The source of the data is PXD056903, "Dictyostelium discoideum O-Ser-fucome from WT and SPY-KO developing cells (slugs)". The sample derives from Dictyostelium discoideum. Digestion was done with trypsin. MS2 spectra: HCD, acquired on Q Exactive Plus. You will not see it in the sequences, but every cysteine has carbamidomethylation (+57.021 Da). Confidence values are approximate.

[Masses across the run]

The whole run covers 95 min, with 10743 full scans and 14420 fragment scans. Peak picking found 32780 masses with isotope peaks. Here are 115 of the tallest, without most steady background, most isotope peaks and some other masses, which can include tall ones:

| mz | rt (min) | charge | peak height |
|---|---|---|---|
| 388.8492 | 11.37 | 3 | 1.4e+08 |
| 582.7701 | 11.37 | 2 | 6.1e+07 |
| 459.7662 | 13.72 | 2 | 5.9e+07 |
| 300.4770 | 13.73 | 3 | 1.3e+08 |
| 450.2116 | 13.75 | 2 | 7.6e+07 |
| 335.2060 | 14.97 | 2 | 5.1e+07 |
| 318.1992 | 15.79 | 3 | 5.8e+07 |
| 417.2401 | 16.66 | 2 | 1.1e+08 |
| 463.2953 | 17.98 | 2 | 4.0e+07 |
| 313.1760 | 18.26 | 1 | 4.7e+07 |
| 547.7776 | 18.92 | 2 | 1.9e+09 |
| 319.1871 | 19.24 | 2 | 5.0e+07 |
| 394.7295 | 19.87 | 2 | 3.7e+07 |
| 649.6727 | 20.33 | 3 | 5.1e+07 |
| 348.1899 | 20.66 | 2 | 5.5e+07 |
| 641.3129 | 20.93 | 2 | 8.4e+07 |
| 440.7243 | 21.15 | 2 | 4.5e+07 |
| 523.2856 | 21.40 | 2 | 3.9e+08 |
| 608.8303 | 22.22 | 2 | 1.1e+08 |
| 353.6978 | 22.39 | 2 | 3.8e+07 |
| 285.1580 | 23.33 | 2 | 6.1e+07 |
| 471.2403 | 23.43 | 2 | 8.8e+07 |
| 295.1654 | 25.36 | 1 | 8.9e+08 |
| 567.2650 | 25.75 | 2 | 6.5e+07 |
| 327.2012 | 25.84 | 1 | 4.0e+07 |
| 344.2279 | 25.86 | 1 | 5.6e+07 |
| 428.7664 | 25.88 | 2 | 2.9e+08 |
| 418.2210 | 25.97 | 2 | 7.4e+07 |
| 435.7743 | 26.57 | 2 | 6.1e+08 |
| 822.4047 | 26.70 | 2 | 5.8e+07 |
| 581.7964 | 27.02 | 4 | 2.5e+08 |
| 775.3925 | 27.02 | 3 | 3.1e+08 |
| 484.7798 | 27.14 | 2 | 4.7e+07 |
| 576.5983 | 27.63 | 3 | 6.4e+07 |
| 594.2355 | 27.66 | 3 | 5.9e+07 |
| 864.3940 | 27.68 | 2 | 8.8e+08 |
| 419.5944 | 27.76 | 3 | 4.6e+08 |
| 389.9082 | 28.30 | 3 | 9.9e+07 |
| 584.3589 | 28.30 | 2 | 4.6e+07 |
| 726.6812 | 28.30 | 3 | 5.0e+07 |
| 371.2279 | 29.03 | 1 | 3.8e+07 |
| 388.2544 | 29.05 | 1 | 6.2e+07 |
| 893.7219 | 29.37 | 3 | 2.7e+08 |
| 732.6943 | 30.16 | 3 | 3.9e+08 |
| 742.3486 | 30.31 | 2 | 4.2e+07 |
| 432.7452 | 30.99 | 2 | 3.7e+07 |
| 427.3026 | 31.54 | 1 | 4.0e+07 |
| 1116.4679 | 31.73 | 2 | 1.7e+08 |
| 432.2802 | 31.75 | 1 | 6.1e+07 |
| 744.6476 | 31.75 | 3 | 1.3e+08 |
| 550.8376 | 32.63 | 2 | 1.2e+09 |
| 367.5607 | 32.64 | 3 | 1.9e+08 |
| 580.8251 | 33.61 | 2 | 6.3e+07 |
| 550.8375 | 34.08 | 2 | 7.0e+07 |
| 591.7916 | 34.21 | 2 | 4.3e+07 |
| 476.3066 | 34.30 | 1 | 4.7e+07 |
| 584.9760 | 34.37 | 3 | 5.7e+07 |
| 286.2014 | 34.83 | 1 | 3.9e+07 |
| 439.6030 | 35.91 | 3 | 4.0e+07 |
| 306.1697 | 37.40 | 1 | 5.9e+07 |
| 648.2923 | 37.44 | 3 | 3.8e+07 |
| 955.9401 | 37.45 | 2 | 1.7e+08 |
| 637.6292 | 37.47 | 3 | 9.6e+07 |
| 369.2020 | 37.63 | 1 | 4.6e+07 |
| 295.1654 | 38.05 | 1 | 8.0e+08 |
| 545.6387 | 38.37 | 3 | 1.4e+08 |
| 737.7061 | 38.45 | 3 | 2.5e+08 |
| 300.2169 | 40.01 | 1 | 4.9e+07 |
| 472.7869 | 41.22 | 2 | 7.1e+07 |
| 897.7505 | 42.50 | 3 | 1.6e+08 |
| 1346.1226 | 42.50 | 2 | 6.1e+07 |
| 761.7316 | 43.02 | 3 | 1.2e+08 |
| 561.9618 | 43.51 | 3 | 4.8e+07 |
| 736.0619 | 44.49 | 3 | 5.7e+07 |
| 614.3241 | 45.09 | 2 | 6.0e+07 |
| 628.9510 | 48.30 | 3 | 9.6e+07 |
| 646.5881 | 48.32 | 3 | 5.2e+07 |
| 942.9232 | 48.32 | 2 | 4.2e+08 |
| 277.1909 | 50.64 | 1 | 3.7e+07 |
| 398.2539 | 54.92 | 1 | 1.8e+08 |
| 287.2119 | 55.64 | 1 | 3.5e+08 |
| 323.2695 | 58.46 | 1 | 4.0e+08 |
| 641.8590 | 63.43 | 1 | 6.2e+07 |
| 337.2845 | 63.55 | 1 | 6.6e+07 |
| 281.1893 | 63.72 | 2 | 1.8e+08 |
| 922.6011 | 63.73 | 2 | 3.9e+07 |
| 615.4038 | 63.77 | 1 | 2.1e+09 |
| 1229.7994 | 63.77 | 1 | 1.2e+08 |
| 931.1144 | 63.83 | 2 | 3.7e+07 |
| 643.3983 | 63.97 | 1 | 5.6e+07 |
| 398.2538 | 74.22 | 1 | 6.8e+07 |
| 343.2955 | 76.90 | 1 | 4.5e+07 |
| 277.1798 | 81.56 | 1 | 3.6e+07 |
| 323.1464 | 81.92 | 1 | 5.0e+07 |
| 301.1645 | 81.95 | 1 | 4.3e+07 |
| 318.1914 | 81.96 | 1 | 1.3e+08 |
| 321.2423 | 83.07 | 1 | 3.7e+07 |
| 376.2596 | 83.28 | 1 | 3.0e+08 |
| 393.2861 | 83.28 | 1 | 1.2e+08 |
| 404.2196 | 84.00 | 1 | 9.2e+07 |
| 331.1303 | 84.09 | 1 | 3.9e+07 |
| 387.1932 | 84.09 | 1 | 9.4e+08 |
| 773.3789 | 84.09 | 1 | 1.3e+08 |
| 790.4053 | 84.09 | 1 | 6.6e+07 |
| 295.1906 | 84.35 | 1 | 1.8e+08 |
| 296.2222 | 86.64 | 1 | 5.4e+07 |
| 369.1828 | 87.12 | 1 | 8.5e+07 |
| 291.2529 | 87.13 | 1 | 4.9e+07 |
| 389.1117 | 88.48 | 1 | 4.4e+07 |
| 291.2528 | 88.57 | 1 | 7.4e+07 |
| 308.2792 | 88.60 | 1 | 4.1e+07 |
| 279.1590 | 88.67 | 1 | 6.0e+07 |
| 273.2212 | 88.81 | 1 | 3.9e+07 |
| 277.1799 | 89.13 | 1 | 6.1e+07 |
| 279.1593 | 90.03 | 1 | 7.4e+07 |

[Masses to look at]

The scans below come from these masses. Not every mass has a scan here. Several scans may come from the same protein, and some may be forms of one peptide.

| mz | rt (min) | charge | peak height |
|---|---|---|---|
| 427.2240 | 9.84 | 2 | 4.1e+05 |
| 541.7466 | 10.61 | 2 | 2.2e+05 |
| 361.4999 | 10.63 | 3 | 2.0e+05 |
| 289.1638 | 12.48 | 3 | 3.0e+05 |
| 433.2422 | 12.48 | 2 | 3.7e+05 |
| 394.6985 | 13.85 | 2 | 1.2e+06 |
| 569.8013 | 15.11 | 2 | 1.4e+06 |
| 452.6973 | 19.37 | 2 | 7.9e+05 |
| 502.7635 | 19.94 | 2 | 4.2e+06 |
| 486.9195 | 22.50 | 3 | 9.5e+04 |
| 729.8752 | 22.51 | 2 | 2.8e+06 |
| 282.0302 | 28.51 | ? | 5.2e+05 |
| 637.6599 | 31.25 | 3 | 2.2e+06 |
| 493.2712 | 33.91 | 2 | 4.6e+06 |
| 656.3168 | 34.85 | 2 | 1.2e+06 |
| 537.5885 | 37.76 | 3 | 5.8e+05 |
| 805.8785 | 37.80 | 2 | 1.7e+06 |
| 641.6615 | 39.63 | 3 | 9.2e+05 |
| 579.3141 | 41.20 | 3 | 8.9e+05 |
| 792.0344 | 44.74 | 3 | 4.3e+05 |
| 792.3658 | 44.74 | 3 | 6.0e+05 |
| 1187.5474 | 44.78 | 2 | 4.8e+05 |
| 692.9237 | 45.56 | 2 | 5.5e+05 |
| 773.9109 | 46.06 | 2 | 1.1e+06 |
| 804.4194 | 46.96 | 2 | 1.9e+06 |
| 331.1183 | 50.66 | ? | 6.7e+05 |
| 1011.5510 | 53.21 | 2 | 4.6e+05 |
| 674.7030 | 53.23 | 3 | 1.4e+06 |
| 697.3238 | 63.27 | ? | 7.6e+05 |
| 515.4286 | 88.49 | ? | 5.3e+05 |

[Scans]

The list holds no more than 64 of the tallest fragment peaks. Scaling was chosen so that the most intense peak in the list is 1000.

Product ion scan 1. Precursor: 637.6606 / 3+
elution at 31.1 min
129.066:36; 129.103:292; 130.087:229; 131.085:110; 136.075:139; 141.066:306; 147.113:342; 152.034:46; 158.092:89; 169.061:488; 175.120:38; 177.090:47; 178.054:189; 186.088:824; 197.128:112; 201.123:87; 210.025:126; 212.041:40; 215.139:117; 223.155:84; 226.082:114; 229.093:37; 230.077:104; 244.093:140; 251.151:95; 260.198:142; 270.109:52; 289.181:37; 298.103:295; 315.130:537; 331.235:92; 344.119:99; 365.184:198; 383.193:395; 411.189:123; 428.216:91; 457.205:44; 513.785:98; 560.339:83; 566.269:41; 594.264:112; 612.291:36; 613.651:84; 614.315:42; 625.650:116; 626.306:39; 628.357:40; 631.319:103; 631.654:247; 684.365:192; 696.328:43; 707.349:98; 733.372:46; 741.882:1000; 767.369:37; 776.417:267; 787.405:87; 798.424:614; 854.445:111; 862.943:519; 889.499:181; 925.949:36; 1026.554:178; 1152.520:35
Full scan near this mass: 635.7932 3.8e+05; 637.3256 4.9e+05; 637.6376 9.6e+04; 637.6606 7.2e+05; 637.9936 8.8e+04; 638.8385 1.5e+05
Candidates, best first:
  ANEIDNNLHISESAAAIK via the M+1 peak [99%]
Fragment assignments:
- y1, 147.113
- y2, 260.198
- y3, 331.235
- y6, 560.339
- y8, 776.417
- y9, 889.499
- y10, 1026.554
- y10^2, 513.785
- y13^2, 684.365
- y14^2, 741.882
- y15^2, 798.424
- y16^2, 862.943
- y17^3, 613.651
- b2, 186.088
- b3, 315.130
- b4, 428.216
- y1-H2O, 129.103
- y1-NH3, 130.087
- y14-NH3^2, 733.372
- b2-NH3, 169.061
- b3-NH3, 298.103
- b4-NH3, 411.189
- a2, 158.092
- precursor-H2O^3, 631.319
- precursor-NH3^3, 631.654
- int. IS, 201.123
- int. LH-CO, 223.155
- int. NE-H2O, 226.082
- int. NN, 229.093
- int. DN, 230.077
- int. NE, 244.093
- int. LH, 251.151
- int. DNN, 344.119
- int. IDNN, 457.205

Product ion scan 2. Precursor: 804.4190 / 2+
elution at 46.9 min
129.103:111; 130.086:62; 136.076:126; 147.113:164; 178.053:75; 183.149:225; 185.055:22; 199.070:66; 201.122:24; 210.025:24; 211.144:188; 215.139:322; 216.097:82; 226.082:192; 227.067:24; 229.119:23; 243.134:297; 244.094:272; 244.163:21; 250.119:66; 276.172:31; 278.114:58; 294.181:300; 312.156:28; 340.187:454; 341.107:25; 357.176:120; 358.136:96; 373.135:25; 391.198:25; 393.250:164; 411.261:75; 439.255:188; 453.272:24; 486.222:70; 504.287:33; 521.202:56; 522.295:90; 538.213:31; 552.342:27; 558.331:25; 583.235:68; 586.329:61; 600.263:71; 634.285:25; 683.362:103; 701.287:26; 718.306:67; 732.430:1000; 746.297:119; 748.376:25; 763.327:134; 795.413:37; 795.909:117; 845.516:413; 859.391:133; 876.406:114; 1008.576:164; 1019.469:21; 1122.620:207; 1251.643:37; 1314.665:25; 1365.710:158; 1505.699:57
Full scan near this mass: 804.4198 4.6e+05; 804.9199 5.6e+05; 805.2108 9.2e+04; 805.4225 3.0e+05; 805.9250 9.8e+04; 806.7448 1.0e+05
Candidates, best first:
  IENENYLPLEVFK [99%]
Fragment assignments:
- y1, 147.113
- y2, 294.181
- y3, 393.250
- y4, 522.295
- y6, 732.430
- y7, 845.516
- y8, 1008.576
- y9, 1122.620
- y11, 1365.710
- y11^2, 683.362
- b2, 243.134
- b3, 357.176
- b4, 486.222
- b5, 600.263
- b6, 763.327
- b7, 876.406
- b11, 1314.665
- y1-H2O, 129.103
- y1-NH3, 130.086
- y2-H2O, 276.172
- y4-H2O, 504.287
- b5-NH3, 583.235
- b6-NH3, 746.297
- b7-NH3, 859.391
- a2, 215.139
- precursor-H2O^2, 795.413
- precursor-NH3^2, 795.909
- int. LP-CO, 183.149
- int. EV-CO, 201.122
- int. LP, 211.144
- int. EN-CO, 216.097
- int. EN-H2O, 226.082
- int. EV, 229.119
- int. EN, 244.094
- int. NY-CO, 250.119
- int. NY, 278.114
- int. PLE, 340.187
- int. NEN, 358.136
- int. ENE, 373.135
- int. NYL, 391.198
- int. PLEV, 439.255
- int. LPLE, 453.272
- int. NENY, 521.202
- Y immonium, 136.076

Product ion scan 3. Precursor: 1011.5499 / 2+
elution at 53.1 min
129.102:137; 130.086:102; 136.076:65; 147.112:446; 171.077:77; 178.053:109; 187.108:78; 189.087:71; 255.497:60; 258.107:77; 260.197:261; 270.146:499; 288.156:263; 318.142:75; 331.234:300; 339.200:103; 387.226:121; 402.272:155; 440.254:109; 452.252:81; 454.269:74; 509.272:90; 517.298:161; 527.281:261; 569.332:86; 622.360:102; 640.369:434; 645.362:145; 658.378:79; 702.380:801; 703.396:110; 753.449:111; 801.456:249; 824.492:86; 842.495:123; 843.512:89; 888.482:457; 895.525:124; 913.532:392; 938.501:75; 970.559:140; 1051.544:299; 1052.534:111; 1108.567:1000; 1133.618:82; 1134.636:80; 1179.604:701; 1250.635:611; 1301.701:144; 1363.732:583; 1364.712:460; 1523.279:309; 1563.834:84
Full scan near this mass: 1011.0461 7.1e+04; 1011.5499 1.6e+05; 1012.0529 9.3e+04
Candidates, best first:
  TSVVASIIAAGYSVGQDAAIK via the M+1 peak [99%]
Fragment assignments:
- y1, 147.112
- y2, 260.197
- y3, 331.234
- y4, 402.272
- y5, 517.298
- y6, 645.362
- y7, 702.380
- y8, 801.456
- y9, 888.482
- y10, 1051.544
- y11, 1108.567
- y12, 1179.604
- y13, 1250.635
- y14, 1363.732
- y16, 1563.834
- b2, 189.087
- b3, 288.156
- b4, 387.226
- b7, 658.378
- b9, 842.495
- b10, 913.532
- b11, 970.559
- b12, 1133.618
- y1-H2O, 129.102
- y1-NH3, 130.086
- b2-H2O, 171.077
- b3-H2O, 270.146
- b5-H2O, 440.254
- b6-H2O, 527.281
- b7-H2O, 640.369
- b8-H2O, 753.449
- b9-H2O, 824.492
- b10-H2O, 895.525
- b14-H2O, 1301.701
- int. SV, 187.108
- int. DAA, 258.107
- Y immonium, 136.076

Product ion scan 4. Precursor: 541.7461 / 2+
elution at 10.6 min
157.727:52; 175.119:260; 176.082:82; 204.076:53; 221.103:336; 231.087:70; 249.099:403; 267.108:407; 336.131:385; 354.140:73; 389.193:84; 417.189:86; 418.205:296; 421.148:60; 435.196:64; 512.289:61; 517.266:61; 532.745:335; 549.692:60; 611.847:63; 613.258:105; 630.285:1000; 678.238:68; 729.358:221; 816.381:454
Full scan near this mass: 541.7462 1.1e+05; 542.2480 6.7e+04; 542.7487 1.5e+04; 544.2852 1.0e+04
Candidates, best first:
  EHSVPDNER [99%]
Fragment assignments:
- y1, 175.119
- y3, 418.205
- y5, 630.285
- y6, 729.358
- y7, 816.381
- b2, 267.108
- b3, 354.140
- y5-NH3, 613.258
- b2-H2O, 249.099
- b3-H2O, 336.131
- b4-H2O, 435.196
- precursor-H2O^2, 532.745

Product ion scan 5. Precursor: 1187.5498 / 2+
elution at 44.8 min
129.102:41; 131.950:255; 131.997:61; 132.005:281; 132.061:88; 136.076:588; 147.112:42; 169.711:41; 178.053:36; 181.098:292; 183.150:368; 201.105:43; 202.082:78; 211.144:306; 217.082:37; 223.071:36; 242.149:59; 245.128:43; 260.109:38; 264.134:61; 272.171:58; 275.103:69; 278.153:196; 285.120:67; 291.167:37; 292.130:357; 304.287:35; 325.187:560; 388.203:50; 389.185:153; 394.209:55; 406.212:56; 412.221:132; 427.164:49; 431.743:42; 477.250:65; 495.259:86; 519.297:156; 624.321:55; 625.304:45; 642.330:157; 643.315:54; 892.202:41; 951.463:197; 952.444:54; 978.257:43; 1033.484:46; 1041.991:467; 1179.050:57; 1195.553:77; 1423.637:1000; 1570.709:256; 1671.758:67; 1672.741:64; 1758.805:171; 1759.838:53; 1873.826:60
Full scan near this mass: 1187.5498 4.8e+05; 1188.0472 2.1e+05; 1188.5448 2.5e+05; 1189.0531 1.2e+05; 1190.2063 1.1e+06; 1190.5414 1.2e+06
Candidates, best first:
  YQPLNSTFPMSESNCVLQMK [99%]
Fragment assignments:
- y1, 147.112
- y2, 278.153
- y3, 406.212
- y4, 519.297
- y10, 1195.553
- y12, 1423.637
- y13, 1570.709
- y14, 1671.758
- y15, 1758.805
- y18^2, 1041.991
- b2, 292.130
- b3, 389.185
- b8, 951.463
- y1-H2O, 129.102
- y3-H2O, 388.203
- y18-NH3^2, 1033.484
- b2-NH3, 275.103
- a2, 264.134
- precursor-NH3^2, 1179.050
- int. PL-CO, 183.150
- int. NS, 202.082
- int. PL, 211.144
- int. SE, 217.082
- int. LQ, 242.149
- int. FP, 245.128
- int. CV, 260.109
- int. PLN, 325.187
- int. PLNS, 412.221
- Y immonium, 136.076

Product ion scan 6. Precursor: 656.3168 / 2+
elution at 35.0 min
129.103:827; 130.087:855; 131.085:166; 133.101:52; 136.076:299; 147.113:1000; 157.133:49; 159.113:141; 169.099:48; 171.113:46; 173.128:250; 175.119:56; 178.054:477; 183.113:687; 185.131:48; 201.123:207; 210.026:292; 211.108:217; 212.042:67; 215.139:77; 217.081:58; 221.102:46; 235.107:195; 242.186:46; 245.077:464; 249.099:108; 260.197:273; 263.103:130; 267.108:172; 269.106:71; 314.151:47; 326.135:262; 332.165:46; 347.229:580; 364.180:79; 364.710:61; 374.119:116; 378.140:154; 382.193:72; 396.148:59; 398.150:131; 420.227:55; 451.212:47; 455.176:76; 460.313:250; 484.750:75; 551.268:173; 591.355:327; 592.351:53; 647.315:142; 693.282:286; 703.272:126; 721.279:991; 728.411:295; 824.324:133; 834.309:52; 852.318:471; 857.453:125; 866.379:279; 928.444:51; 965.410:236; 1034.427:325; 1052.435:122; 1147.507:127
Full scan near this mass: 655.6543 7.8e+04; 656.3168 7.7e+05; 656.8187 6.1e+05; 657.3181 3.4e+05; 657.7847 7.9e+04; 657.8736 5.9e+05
Candidates, best first:
  [Gln->pyro-Glu]-QVDEEHMISLK [99%]
Fragment assignments:
- y1, 147.113
- y2, 260.197
- y3, 347.229
- y4, 460.313
- y5, 591.355
- y6, 728.411
- y6^2, 364.710
- y7, 857.453
- y9^2, 551.268
- b2, 211.108
- b3, 326.135
- b4, 455.176
- b6, 721.279
- b7, 852.318
- b8, 965.410
- b9, 1052.435
- y1-H2O, 129.103
- y1-NH3, 130.087
- y2-H2O, 242.186
- y7-H2O^2, 420.227
- y8-H2O^2, 484.750
- b6-H2O, 703.272
- b7-H2O, 834.309
- b9-H2O, 1034.427
- b10-H2O, 1147.507
- a2, 183.113
- a6, 693.282
- a7, 824.324
- precursor-H2O^2, 647.315
- int. IS-CO, 173.128
- int. IS, 201.123
- int. DE-CO, 217.081
- int. DE, 245.077
- int. EH-H2O, 249.099
- int. EH, 267.108
- int. HM, 269.106
- int. MIS-H2O, 314.151
- int. MIS, 332.165
- int. DEE, 374.119
- int. HMI, 382.193
- int. EHM, 398.150

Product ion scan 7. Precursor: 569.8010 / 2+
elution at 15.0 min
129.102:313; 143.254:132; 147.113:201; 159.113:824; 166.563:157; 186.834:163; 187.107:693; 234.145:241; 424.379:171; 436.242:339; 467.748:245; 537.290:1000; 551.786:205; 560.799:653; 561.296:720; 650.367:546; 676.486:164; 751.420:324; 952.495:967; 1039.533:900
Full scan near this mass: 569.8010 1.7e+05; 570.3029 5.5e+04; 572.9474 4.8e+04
Candidates, best first:
  VSSNTITTTSK [99%]
Fragment assignments:
- y1, 147.113
- y2, 234.145
- y4, 436.242
- y5, 537.290
- y6, 650.367
- y7, 751.420
- y9, 952.495
- y10, 1039.533
- b2, 187.107
- y1-H2O, 129.102
- y9-H2O^2, 467.748
- a2, 159.113
- precursor-H2O^2, 560.799
- precursor-NH3^2, 561.296

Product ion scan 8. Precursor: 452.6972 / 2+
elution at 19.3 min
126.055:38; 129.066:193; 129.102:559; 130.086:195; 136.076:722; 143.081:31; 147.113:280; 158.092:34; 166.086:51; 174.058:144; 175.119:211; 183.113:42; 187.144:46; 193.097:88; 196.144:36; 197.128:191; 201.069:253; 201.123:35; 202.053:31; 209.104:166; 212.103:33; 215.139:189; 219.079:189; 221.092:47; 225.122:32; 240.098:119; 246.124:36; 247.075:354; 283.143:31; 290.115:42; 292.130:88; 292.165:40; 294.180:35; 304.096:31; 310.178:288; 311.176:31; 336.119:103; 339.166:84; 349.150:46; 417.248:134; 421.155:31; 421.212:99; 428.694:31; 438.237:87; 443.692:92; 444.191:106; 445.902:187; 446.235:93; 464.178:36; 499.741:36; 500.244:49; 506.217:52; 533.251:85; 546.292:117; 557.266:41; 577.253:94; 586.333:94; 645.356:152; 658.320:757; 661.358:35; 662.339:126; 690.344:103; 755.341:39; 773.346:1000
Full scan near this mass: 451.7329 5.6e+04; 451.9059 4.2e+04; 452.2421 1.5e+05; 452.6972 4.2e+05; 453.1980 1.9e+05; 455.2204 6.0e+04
Candidates, best first:
  MDGYQYK [98%]
Fragment assignments:
- y1, 147.113
- y2, 310.178
- y3, 438.237
- y5, 658.320
- y6, 773.346
- b2, 247.075
- b3, 304.096
- y1-H2O, 129.102
- y1-NH3, 130.086
- y2-H2O, 292.165
- y3-NH3, 421.212
- y6-H2O, 755.341
- a2, 219.079
- precursor-H2O^2, 443.692
- int. GY-CO, 193.097
- int. GY, 221.092
- int. YQ, 292.130
- int. DGY, 336.119
- int. GYQ, 349.150
- int. DGYQ, 464.178
- Y immonium, 136.076

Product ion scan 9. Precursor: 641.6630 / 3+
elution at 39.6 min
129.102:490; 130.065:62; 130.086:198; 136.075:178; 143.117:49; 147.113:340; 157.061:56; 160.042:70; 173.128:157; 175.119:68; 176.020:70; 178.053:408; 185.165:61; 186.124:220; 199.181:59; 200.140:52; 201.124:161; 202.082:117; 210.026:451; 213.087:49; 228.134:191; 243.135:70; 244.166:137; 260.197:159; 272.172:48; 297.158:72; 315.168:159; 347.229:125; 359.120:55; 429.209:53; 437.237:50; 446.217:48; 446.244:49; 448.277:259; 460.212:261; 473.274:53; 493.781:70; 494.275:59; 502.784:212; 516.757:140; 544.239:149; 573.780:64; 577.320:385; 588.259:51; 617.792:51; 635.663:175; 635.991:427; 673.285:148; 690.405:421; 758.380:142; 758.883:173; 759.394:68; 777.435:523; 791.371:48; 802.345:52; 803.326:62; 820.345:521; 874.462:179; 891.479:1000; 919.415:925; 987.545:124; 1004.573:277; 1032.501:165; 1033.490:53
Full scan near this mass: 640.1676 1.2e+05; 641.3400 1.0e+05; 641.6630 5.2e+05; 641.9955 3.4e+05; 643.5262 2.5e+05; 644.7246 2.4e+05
Candidates, best first:
  GKENDEFVINSLETSIK [99%]
Fragment assignments:
- y1, 147.113
- y2, 260.197
- y3, 347.229
- y4, 448.277
- y5, 577.320
- y6, 690.405
- y7, 777.435
- y8, 891.479
- y8^2, 446.244
- y9, 1004.573
- y9^2, 502.784
- b2, 186.124
- b3, 315.168
- b4, 429.209
- b5, 544.239
- b6, 673.285
- b7, 820.345
- b8, 919.415
- b8^2, 460.212
- b9, 1032.501
- b9^2, 516.757
- b10^2, 573.780
- y1-H2O, 129.102
- y1-NH3, 130.086
- y8-NH3, 874.462
- y8-H2O^2, 437.237
- y9-NH3, 987.545
- y9-H2O^2, 493.781
- y9-NH3^2, 494.275
- b3-H2O, 297.158
- b7-H2O, 802.345
- b7-NH3, 803.326
- precursor-H2O^3, 635.663
- precursor-NH3^3, 635.991
- int. SL-CO, 173.128
- int. IN-CO, 200.140
- int. SL, 201.124
- int. NS, 202.082
- int. IN, 228.134
- int. LE, 243.135
- int. END, 359.120

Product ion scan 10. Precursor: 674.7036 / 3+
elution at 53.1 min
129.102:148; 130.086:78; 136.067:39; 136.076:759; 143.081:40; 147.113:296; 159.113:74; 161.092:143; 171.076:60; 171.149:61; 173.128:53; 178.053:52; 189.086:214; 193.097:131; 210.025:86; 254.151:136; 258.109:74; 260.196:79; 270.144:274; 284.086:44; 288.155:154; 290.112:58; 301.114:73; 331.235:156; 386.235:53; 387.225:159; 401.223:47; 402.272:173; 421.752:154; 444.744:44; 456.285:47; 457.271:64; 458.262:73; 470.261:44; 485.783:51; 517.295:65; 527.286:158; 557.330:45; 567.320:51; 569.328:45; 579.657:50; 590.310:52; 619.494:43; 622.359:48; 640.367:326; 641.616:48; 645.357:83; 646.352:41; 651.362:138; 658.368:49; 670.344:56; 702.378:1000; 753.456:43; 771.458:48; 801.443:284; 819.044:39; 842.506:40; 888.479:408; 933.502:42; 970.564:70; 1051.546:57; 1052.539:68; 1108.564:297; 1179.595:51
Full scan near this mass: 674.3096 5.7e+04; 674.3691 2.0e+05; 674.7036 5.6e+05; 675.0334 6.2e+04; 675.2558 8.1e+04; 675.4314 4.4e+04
Candidates, best first:
  TSVVASIIAAGYSVGQDAAIK via the M+1 peak [99%]
Fragment assignments:
- y1, 147.113
- y2, 260.196
- y3, 331.235
- y4, 402.272
- y5, 517.295
- y6, 645.357
- y7, 702.378
- y8, 801.443
- y8^2, 401.223
- y9, 888.479
- y9^2, 444.744
- y10, 1051.546
- y11, 1108.564
- y12, 1179.595
- y12^2, 590.310
- b2, 189.086
- b3, 288.155
- b4, 387.225
- b5, 458.262
- b7, 658.368
- b8, 771.458
- b9, 842.506
- b11, 970.564
- y1-H2O, 129.102
- y1-NH3, 130.086
- b2-H2O, 171.076
- b3-H2O, 270.144
- b6-H2O, 527.286
- b7-H2O, 640.367
- b8-H2O, 753.456
- a2, 161.092
- int. AA, 143.081
- int. DAA, 258.109
- int. GQD, 301.114
- Y immonium, 136.076

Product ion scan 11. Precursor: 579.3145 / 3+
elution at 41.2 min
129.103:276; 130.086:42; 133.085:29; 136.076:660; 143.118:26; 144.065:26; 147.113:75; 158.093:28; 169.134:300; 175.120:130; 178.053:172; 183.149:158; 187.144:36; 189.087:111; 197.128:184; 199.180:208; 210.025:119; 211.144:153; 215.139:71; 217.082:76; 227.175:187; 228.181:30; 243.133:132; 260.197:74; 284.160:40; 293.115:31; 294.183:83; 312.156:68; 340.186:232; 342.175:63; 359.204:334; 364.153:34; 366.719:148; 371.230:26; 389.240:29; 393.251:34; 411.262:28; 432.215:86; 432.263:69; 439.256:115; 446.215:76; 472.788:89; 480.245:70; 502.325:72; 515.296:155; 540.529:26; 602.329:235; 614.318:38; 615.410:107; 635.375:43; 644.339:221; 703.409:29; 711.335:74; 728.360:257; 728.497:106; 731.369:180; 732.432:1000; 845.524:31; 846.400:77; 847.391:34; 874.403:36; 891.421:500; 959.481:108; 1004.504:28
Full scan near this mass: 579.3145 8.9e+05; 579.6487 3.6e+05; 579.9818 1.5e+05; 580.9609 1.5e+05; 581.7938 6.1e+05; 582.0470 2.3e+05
Compared with scan 2, the neutral mass is about 128.10 Da heavier. The peaks in common include that scan's y1, y2, y3, y6 and y7. Shifted by that mass: scan 2's b2 to 371.230 (b3 here), b4 to 614.318 (b5 here), b5 to 728.360 (b6 here), b6 to 891.421 (b7 here), b7 to 1004.504 (b8 here).
Candidates, best first:
  KIENENYLPLEVFK [99%]
Fragment assignments:
- y1, 147.113
- y2, 294.183
- y3, 393.251
- y3^2, 197.128
- y5, 635.375
- y6, 732.432
- y6^2, 366.719
- y7, 845.524
- b3, 371.230
- b5, 614.318
- b6, 728.360
- b7, 891.421
- b7^2, 446.215
- b8, 1004.504
- y1-H2O, 129.103
- y1-NH3, 130.086
- b6-NH3, 711.335
- b7-NH3, 874.403
- int. LP-CO, 183.149
- int. LP, 211.144
- int. IE-CO, 215.139
- int. IE, 243.133
- int. PLE, 340.186
- int. PLEV, 439.256
- Y immonium, 136.076

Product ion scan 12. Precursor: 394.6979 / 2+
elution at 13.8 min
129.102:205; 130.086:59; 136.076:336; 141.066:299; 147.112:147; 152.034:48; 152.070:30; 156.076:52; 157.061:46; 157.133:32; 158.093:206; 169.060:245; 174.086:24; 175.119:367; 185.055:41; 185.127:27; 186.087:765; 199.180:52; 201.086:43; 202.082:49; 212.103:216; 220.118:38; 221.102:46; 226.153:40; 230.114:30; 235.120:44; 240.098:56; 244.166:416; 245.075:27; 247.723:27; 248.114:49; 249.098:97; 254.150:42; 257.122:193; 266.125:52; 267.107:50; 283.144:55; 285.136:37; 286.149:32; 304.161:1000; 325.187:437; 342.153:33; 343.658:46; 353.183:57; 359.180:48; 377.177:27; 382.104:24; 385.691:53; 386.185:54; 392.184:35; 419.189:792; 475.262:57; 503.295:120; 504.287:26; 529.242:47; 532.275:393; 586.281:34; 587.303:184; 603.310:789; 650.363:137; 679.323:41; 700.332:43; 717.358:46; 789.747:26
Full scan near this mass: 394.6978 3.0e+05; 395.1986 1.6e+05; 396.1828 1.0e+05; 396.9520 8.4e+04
Candidates, best first:
  ANALDER [99%]
Fragment assignments:
- y1, 175.119
- y2, 304.161
- y3, 419.189
- y4, 532.275
- y5, 603.310
- y6, 717.358
- y6^2, 359.180
- b2, 186.087
- b3, 257.122
- y2-H2O, 286.149
- y5-NH3, 586.281
- y6-NH3, 700.332
- b2-NH3, 169.060
- b3-NH3, 240.098
- b4-NH3, 353.183
- a2, 158.093
- precursor-H2O^2, 385.691
- precursor-NH3^2, 386.185
- int. AL-CO, 157.133
- int. AL, 185.127
- int. DE, 245.075

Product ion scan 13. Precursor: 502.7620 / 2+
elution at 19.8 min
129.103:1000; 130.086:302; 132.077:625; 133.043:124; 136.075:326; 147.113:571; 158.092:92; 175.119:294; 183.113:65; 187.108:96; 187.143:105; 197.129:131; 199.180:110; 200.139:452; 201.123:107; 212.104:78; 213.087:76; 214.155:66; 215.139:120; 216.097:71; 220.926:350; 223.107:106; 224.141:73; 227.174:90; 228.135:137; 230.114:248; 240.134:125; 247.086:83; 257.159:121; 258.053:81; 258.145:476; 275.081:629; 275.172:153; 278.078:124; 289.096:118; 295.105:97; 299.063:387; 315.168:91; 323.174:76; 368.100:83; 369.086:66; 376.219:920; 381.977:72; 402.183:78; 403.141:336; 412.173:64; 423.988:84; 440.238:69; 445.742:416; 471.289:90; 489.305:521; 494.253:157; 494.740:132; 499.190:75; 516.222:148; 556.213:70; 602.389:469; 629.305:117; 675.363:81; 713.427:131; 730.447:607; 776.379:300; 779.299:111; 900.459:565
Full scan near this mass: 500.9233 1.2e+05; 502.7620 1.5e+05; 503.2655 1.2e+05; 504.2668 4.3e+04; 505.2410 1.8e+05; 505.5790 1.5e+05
Candidates, best first:
  NCQLLTQK [99%]
Fragment assignments:
- y1, 147.113
- y2, 275.172
- y3, 376.219
- y4, 489.305
- y5, 602.389
- y6, 730.447
- y7^2, 445.742
- b2, 275.081
- b3, 403.141
- b4, 516.222
- b5, 629.305
- y1-H2O, 129.103
- y1-NH3, 130.086
- y2-H2O, 257.159
- y2-NH3, 258.145
- y4-H2O, 471.289
- b2-NH3, 258.053
- a2, 247.086
- precursor-NH3^2, 494.253
- int. LT-CO, 187.143
- int. LT-H2O, 197.129
- int. LL-CO, 199.180
- int. TQ-H2O, 212.104
- int. LT, 215.139
- int. LL, 227.174
- int. TQ, 230.114
- int. CQ, 289.096
- int. CQL, 402.183
- C(cam) immonium, 133.043

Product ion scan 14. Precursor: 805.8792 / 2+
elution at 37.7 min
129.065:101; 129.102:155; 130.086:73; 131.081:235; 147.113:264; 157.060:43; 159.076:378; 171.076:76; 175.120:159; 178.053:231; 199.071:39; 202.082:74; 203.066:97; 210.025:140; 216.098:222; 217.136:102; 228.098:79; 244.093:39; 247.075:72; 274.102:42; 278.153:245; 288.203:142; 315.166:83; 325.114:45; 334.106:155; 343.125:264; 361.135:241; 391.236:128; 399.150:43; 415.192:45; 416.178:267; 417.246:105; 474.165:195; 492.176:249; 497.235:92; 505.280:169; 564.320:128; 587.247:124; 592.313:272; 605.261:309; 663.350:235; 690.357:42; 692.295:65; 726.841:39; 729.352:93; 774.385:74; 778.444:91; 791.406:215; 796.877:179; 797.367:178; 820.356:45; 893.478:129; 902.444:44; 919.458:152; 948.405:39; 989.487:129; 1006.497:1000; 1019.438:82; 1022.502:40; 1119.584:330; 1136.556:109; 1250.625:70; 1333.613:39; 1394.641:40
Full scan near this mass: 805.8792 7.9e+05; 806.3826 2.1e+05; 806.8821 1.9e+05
Candidates, best first:
  SASDMISQQASNLMK [99%]
Fragment assignments:
- y1, 147.113
- y2, 278.153
- y3, 391.236
- y4, 505.280
- y5, 592.313
- y6, 663.350
- y7, 791.406
- y8, 919.458
- y9, 1006.497
- y10, 1119.584
- y11, 1250.625
- y13^2, 726.841
- b2, 159.076
- b4, 361.135
- b5, 492.176
- b6, 605.261
- b7, 692.295
- b8, 820.356
- b9, 948.405
- b10, 1019.438
- b13, 1333.613
- y1-H2O, 129.102
- y1-NH3, 130.086
- y7-NH3, 774.385
- y8-NH3, 902.444
- b3-H2O, 228.098
- b4-H2O, 343.125
- b5-H2O, 474.165
- b6-H2O, 587.247
- a2, 131.081
- precursor-H2O^2, 796.877
- precursor-NH3^2, 797.367
- int. SN, 202.082
- int. SD, 203.066
- int. SQ, 216.098
- int. DM, 247.075
- int. ASD, 274.102
- int. SNL, 315.166
- int. SDM, 334.106
- int. SQQA, 415.192

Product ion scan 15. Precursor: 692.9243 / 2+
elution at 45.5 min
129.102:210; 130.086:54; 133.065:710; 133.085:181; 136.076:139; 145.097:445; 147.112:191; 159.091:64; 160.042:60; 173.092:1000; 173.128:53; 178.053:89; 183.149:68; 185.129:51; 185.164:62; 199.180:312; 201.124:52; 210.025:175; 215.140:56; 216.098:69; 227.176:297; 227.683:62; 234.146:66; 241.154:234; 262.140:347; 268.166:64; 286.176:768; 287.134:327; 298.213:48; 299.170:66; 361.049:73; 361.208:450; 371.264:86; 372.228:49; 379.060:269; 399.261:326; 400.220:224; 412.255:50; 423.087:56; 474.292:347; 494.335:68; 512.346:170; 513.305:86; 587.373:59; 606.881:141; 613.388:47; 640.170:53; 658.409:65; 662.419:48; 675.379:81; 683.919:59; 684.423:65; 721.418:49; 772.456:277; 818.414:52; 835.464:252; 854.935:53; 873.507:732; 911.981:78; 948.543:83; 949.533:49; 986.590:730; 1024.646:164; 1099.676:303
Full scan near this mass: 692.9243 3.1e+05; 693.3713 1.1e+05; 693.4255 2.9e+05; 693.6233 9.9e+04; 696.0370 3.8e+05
Candidates, best first:
  TALLLTNALIVDK [99%]
Fragment assignments:
- y1, 147.112
- y2, 262.140
- y3, 361.208
- y4, 474.292
- y5, 587.373
- y6, 658.409
- y7, 772.456
- y8, 873.507
- y9, 986.590
- y10, 1099.676
- y11^2, 606.881
- b2, 173.092
- b3, 286.176
- b4, 399.261
- b5, 512.346
- b6, 613.388
- b10, 1024.646
- y1-H2O, 129.102
- y1-NH3, 130.086
- b3-H2O, 268.166
- b5-H2O, 494.335
- a2, 145.097
- a4, 371.264
- precursor-H2O^2, 683.919
- int. AL, 185.129
- int. LL-CO, 199.180
- int. LT, 215.140
- int. TN, 216.098
- int. LL, 227.176
- int. TNA, 287.134
- int. ALL, 298.213
- int. NAL, 299.170
- int. LTNA, 400.220
- int. NALI, 412.255
- precursor-H2O^2+i, 684.423

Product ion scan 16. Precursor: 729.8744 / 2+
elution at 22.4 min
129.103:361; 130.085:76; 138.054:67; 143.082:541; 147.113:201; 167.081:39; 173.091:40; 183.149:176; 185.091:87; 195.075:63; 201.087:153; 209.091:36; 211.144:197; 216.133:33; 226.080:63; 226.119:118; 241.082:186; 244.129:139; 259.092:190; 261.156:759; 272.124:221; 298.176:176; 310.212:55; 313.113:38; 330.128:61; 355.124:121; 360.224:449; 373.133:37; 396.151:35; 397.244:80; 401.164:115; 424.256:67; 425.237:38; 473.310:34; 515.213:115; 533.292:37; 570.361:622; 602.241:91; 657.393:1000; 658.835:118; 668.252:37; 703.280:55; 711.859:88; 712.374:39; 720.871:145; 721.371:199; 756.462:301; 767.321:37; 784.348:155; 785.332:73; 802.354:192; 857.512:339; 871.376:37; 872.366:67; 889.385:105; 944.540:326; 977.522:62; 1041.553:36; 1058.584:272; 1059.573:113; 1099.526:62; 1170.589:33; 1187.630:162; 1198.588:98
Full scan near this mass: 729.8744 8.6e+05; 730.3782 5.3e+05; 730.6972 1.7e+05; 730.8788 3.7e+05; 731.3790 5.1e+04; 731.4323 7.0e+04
Candidates, best first:
  AAEENSTVSPIVNK [99%]
Fragment assignments:
- y1, 147.113
- y2, 261.156
- y3, 360.224
- y4, 473.310
- y5, 570.361
- y6, 657.393
- y7, 756.462
- y8, 857.512
- y9, 944.540
- y10, 1058.584
- y11, 1187.630
- y12^2, 658.835
- b2, 143.082
- b3, 272.124
- b4, 401.164
- b5, 515.213
- b6, 602.241
- b8, 802.354
- b9, 889.385
- b11, 1099.526
- b12, 1198.588
- y1-H2O, 129.103
- y1-NH3, 130.085
- y10-NH3, 1041.553
- b8-H2O, 784.348
- b8-NH3, 785.332
- b9-H2O, 871.376
- b9-NH3, 872.366
- a3, 244.129
- precursor-H2O^2, 720.871
- int. SP-H2O, 167.081
- int. AE-CO, 173.091
- int. PI-CO, 183.149
- int. SP, 185.091
- int. AE, 201.087
- int. PI, 211.144
- int. EE-H2O, 241.082
- int. EE, 259.092
- int. SPI, 298.176
- int. PIV, 310.212
- int. AEE, 330.128
- int. EEN-H2O, 355.124
- int. EEN, 373.133
- int. VSPI, 397.244
- int. PIVN, 424.256
- precursor-H2O^2+i, 721.371

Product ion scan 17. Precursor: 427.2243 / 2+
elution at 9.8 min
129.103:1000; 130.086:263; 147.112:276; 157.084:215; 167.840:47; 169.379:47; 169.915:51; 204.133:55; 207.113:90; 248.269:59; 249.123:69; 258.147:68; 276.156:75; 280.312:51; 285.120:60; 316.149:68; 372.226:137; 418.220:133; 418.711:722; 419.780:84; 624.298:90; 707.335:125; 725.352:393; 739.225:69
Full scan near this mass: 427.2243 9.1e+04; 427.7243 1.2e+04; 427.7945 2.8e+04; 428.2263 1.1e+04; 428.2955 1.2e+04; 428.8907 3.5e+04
Candidates, best first:
  KTNSFEK [80%]
  something else [20%]
Fragment assignments:
- y1, 147.112
- y2, 276.156
- y5, 624.298
- y6, 725.352
- b6, 707.335
- y1-H2O, 129.103
- y1-NH3, 130.086
- y2-H2O, 258.147
- b4-H2O^2, 207.113
- precursor-H2O^2, 418.220
- precursor-NH3^2, 418.711

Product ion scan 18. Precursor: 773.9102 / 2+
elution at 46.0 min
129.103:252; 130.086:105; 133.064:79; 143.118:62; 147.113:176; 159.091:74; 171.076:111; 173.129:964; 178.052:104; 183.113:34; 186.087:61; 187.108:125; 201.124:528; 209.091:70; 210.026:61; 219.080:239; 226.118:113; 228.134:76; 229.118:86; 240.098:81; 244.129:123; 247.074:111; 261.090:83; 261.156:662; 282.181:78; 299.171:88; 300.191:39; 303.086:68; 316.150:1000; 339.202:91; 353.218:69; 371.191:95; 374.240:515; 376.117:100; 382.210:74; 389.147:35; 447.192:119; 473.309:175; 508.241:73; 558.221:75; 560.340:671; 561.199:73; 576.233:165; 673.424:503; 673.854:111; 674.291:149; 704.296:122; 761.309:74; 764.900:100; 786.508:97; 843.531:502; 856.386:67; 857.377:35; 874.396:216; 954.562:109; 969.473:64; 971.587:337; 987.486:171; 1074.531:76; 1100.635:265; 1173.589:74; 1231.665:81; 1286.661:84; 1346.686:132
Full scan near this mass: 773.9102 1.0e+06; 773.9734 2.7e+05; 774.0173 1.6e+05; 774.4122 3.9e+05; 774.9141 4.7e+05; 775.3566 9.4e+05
Candidates, best first:
  SLDMEQGIISVINK [99%]
Fragment assignments:
- y1, 147.113
- y2, 261.156
- y3, 374.240
- y4, 473.309
- y5, 560.340
- y6, 673.424
- y7, 786.508
- y8, 843.531
- y9, 971.587
- y10, 1100.635
- y11, 1231.665
- y12, 1346.686
- y12^2, 673.854
- b2, 201.124
- b3, 316.150
- b4, 447.192
- b5, 576.233
- b6, 704.296
- b7, 761.309
- b8, 874.396
- b9, 987.486
- b11, 1173.589
- b12, 1286.661
- y1-H2O, 129.103
- y1-NH3, 130.086
- y2-NH3, 244.129
- y9-NH3, 954.562
- b2-H2O, 183.113
- b5-H2O, 558.221
- b8-H2O, 856.386
- b8-NH3, 857.377
- b9-H2O, 969.473
- a2, 173.129
- precursor-H2O^2, 764.900
- int. QG, 186.087
- int. SV, 187.108
- int. DM-CO, 219.080
- int. IN, 228.134
- int. LD, 229.118
- int. DM, 247.074
- int. ME, 261.090
- int. ISV-H2O, 282.181
- int. QGI, 299.171
- int. ISV, 300.191
- int. DME, 376.117
- int. MEQ, 389.147

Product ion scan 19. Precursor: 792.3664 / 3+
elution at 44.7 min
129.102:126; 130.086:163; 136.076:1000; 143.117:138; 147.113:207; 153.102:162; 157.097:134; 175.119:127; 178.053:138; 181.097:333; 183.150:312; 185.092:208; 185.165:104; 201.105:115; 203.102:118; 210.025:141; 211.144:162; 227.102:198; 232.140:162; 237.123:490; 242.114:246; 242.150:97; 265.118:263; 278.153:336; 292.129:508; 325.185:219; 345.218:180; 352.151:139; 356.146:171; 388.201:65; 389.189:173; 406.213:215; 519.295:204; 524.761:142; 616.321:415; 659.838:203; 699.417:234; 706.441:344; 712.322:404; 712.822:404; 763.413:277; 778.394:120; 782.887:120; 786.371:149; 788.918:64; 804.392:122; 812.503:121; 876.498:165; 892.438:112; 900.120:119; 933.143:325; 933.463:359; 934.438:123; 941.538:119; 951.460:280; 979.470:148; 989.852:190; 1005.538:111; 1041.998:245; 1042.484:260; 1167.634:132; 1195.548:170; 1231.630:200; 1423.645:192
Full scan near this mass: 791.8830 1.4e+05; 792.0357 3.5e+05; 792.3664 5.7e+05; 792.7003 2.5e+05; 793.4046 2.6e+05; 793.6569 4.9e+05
Candidates, best first:
  YQPLNSTFPMSESNCVLQMK via the M+1 peak [99%]
Fragment assignments:
- y1, 147.113
- y2, 278.153
- y3, 406.213
- y4, 519.295
- y6, 778.394
- y7, 892.438
- y8, 979.470
- y10, 1195.548
- y12, 1423.645
- y12^2, 712.322
- y18^2, 1041.998
- b2, 292.129
- b3, 389.189
- b7, 804.392
- b8, 951.460
- y1-H2O, 129.102
- y1-NH3, 130.086
- y3-H2O, 388.201
- b8-NH3, 934.438
- precursor-NH3^3, 786.371
- int. PL-CO, 183.150
- int. PL, 211.144
- int. LQ, 242.150
- int. PLN, 325.185
- Y immonium, 136.076
- y12^2+i, 712.822

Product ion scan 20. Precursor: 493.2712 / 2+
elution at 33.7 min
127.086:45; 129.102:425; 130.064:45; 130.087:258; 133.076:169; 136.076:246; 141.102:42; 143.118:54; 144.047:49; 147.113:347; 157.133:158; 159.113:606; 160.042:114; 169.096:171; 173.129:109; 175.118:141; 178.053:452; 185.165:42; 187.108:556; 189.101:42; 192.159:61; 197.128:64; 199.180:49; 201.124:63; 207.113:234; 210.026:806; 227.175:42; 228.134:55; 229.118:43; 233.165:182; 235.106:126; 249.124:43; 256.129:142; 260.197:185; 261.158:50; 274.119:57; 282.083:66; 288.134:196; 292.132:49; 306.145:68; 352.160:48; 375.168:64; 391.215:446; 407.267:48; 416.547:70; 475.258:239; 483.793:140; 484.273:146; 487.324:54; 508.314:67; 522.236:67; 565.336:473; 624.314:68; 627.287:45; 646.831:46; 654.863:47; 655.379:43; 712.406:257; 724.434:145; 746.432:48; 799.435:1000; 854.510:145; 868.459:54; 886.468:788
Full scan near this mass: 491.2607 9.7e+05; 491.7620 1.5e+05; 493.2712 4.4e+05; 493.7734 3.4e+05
Candidates, best first:
  VSSFGTFIK [99%]
Fragment assignments:
- y1, 147.113
- y2, 260.197
- y3, 407.267
- y4, 508.314
- y5, 565.336
- y6, 712.406
- y7, 799.435
- y8, 886.468
- b2, 187.108
- y1-H2O, 129.102
- y1-NH3, 130.087
- y7-H2O^2, 391.215
- y8-H2O, 868.459
- b2-H2O, 169.096
- b3-H2O, 256.129
- a2, 159.113
- int. SF-CO, 207.113
- int. FI-CO, 233.165
- int. SF, 235.106
- int. TF, 249.124
- int. FI, 261.158
- int. SFG-H2O, 274.119
- int. FGT-H2O, 288.134
- int. SFG, 292.132
- int. FGT, 306.145

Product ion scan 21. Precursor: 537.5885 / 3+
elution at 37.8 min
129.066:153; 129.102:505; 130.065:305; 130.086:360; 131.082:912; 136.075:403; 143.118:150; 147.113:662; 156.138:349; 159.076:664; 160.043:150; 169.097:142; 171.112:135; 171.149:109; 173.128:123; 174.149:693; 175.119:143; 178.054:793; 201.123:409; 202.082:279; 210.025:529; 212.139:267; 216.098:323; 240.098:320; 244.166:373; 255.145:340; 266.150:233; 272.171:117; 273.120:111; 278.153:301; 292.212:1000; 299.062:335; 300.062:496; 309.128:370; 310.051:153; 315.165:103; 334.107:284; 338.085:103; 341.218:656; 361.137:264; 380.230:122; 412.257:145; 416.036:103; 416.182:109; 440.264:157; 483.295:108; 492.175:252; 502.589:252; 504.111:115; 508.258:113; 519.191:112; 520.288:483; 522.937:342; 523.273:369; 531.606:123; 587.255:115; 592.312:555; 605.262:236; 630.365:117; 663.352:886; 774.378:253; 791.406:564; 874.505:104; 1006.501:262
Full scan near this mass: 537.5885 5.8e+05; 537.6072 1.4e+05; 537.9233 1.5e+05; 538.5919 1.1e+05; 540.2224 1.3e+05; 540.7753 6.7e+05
The same neutral mass as scan 14, in a different charge state and at about the same time. Shared peaks include scan 14's b5, b6, y1, y2, y5, y6, y7 and y9.
Candidates, best first:
  SASDMISQQASNLMK [99%]
Fragment assignments:
- y1, 147.113
- y2, 278.153
- y5, 592.312
- y6, 663.352
- y7, 791.406
- y9, 1006.501
- b2, 159.076
- b4, 361.137
- b5, 492.175
- b6, 605.262
- y1-H2O, 129.102
- y1-NH3, 130.086
- y7-NH3, 774.378
- b6-H2O, 587.255
- a2, 131.082
- int. ASN, 273.120
- int. SNL, 315.165
- int. SDM, 334.107

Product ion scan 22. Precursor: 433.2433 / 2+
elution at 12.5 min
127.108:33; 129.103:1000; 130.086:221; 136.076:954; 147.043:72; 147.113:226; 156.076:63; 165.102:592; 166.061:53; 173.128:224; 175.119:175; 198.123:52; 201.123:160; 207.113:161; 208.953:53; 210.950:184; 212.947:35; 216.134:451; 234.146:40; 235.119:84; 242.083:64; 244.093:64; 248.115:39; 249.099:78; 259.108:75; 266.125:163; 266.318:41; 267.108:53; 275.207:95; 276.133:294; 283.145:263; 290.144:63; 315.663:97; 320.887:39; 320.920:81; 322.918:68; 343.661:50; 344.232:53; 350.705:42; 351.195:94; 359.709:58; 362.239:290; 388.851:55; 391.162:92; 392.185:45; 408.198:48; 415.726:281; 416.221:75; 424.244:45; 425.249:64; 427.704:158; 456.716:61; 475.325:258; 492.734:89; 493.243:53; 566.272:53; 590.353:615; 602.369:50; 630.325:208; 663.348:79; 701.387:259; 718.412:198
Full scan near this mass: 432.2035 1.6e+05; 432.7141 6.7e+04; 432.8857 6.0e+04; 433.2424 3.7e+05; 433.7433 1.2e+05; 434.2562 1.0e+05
Candidates, best first:
  FQDISKK [99%]
Fragment assignments:
- y1, 147.113
- y2, 275.207
- y3, 362.239
- y4, 475.325
- y5, 590.353
- y6, 718.412
- y6^2, 359.709
- b2, 276.133
- b3, 391.162
- y1-H2O, 129.103
- y1-NH3, 130.086
- y3-H2O, 344.232
- y6-NH3, 701.387
- y6-H2O^2, 350.705
- y6-NH3^2, 351.195
- b2-NH3, 259.108
- precursor-H2O^2, 424.244

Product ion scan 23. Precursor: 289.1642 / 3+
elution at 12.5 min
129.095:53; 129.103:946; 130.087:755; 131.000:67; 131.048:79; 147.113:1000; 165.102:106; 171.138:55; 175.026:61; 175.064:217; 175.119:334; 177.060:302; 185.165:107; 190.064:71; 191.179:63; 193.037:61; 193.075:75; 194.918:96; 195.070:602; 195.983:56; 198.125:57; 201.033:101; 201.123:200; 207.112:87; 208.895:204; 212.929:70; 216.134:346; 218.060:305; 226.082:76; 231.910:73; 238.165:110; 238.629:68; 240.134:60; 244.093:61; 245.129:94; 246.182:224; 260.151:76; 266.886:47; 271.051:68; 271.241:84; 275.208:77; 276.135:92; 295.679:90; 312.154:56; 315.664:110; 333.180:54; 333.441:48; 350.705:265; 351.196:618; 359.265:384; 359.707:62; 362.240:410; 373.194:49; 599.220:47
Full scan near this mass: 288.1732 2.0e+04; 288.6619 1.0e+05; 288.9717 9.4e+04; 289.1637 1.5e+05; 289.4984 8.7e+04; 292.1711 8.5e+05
The same neutral mass as scan 22, in a different charge state and at about the same time. Shared peaks include scan 22's b2, y1, y2, y3 and y6^2.
Candidates, best first:
  FQDISKK [99%]
Fragment assignments:
- y1, 147.113
- y2, 275.208
- y3, 362.240
- y4^2, 238.165
- y5^2, 295.679
- y6^2, 359.707
- b2, 276.135
- y1-H2O, 129.103
- y1-NH3, 130.087
- y6-H2O^2, 350.705
- y6-NH3^2, 351.196

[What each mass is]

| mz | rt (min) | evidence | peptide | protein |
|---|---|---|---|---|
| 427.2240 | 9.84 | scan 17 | KTNSFEK (uncertain) | RCR-type E3 ubiquitin transferase (Q54P29), if the peptide is right |
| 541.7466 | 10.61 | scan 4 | EHSVPDNER | RNA-binding region RNP-1 domain-containing protein (Q54F26) |
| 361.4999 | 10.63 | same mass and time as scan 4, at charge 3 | EHSVPDNER | RNA-binding region RNP-1 domain-containing protein (Q54F26) |
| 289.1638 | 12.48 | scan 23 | FQDISKK | RCR-type E3 ubiquitin transferase (Q54P29) |
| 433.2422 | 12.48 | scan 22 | FQDISKK | RCR-type E3 ubiquitin transferase (Q54P29) |
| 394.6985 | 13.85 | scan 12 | ANALDER | RNA-binding region RNP-1 domain-containing protein (Q54F26) |
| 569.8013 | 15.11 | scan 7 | VSSNTITTTSK | RCR-type E3 ubiquitin transferase (Q54P29) |
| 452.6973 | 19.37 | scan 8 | MDGYQYK | RCR-type E3 ubiquitin transferase (Q54P29) |
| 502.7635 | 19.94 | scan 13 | NCQLLTQK | RCR-type E3 ubiquitin transferase (Q54P29) |
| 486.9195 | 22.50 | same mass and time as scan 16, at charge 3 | AAEENSTVSPIVNK | RNA-binding region RNP-1 domain-containing protein (Q54F26) |
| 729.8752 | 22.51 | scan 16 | AAEENSTVSPIVNK | RNA-binding region RNP-1 domain-containing protein (Q54F26) |
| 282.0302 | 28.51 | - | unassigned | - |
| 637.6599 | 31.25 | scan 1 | ANEIDNNLHISESAAAIK via the M+1 peak | RNA-binding region RNP-1 domain-containing protein (Q54F26) |
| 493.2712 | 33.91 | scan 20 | VSSFGTFIK | RNA-binding region RNP-1 domain-containing protein (Q54F26) |
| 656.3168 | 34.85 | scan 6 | [Gln->pyro-Glu]-QVDEEHMISLK | RNA-binding region RNP-1 domain-containing protein (Q54F26) |
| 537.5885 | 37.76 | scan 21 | SASDMISQQASNLMK | RNA-binding region RNP-1 domain-containing protein (Q54F26) |
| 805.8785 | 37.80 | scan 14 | SASDMISQQASNLMK | RNA-binding region RNP-1 domain-containing protein (Q54F26) |
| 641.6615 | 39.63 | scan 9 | GKENDEFVINSLETSIK | RCR-type E3 ubiquitin transferase (Q54P29) |
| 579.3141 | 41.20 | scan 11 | KIENENYLPLEVFK | RCR-type E3 ubiquitin transferase (Q54P29) |
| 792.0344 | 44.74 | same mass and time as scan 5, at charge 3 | YQPLNSTFPMSESNCVLQMK | RCR-type E3 ubiquitin transferase (Q54P29) |
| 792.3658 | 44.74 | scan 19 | YQPLNSTFPMSESNCVLQMK via the M+1 peak | RCR-type E3 ubiquitin transferase (Q54P29) |
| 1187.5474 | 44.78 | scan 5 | YQPLNSTFPMSESNCVLQMK | RCR-type E3 ubiquitin transferase (Q54P29) |
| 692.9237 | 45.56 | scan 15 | TALLLTNALIVDK | RNA-binding region RNP-1 domain-containing protein (Q54F26) |
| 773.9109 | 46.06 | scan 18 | SLDMEQGIISVINK | RCR-type E3 ubiquitin transferase (Q54P29) |
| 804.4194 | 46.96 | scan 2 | IENENYLPLEVFK | RCR-type E3 ubiquitin transferase (Q54P29) |
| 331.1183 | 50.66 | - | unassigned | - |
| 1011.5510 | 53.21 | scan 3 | TSVVASIIAAGYSVGQDAAIK via the M+1 peak | RNA-binding region RNP-1 domain-containing protein (Q54F26) |
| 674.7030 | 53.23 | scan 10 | TSVVASIIAAGYSVGQDAAIK via the M+1 peak | RNA-binding region RNP-1 domain-containing protein (Q54F26) |
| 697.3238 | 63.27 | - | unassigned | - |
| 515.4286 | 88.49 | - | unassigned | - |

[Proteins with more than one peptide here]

- Scans 1, 3, 4, 6, 10, 12, 14, 15, 16, 20 and 21: 9 peptides of RNA-binding region RNP-1 domain-containing protein (DDB_G0291155, Q54F26). These scans cover residues 59-71, 122-130, 133-153, 156-166, 178-195, 202-208 and 217-254 of its 311 residues.
- Scans 2, 5, 7, 8, 9, 11, 13, 18, 19, 22 and 23: 9 peptides of RCR-type E3 ubiquitin transferase (DDB_G0284853, Q54P29). These scans cover residues 2-12, 55-61, 80-99, 105-112, 277-290, 293-299, 308-324 and 402-415 of its 4164 residues. Scan 17 may belong here too.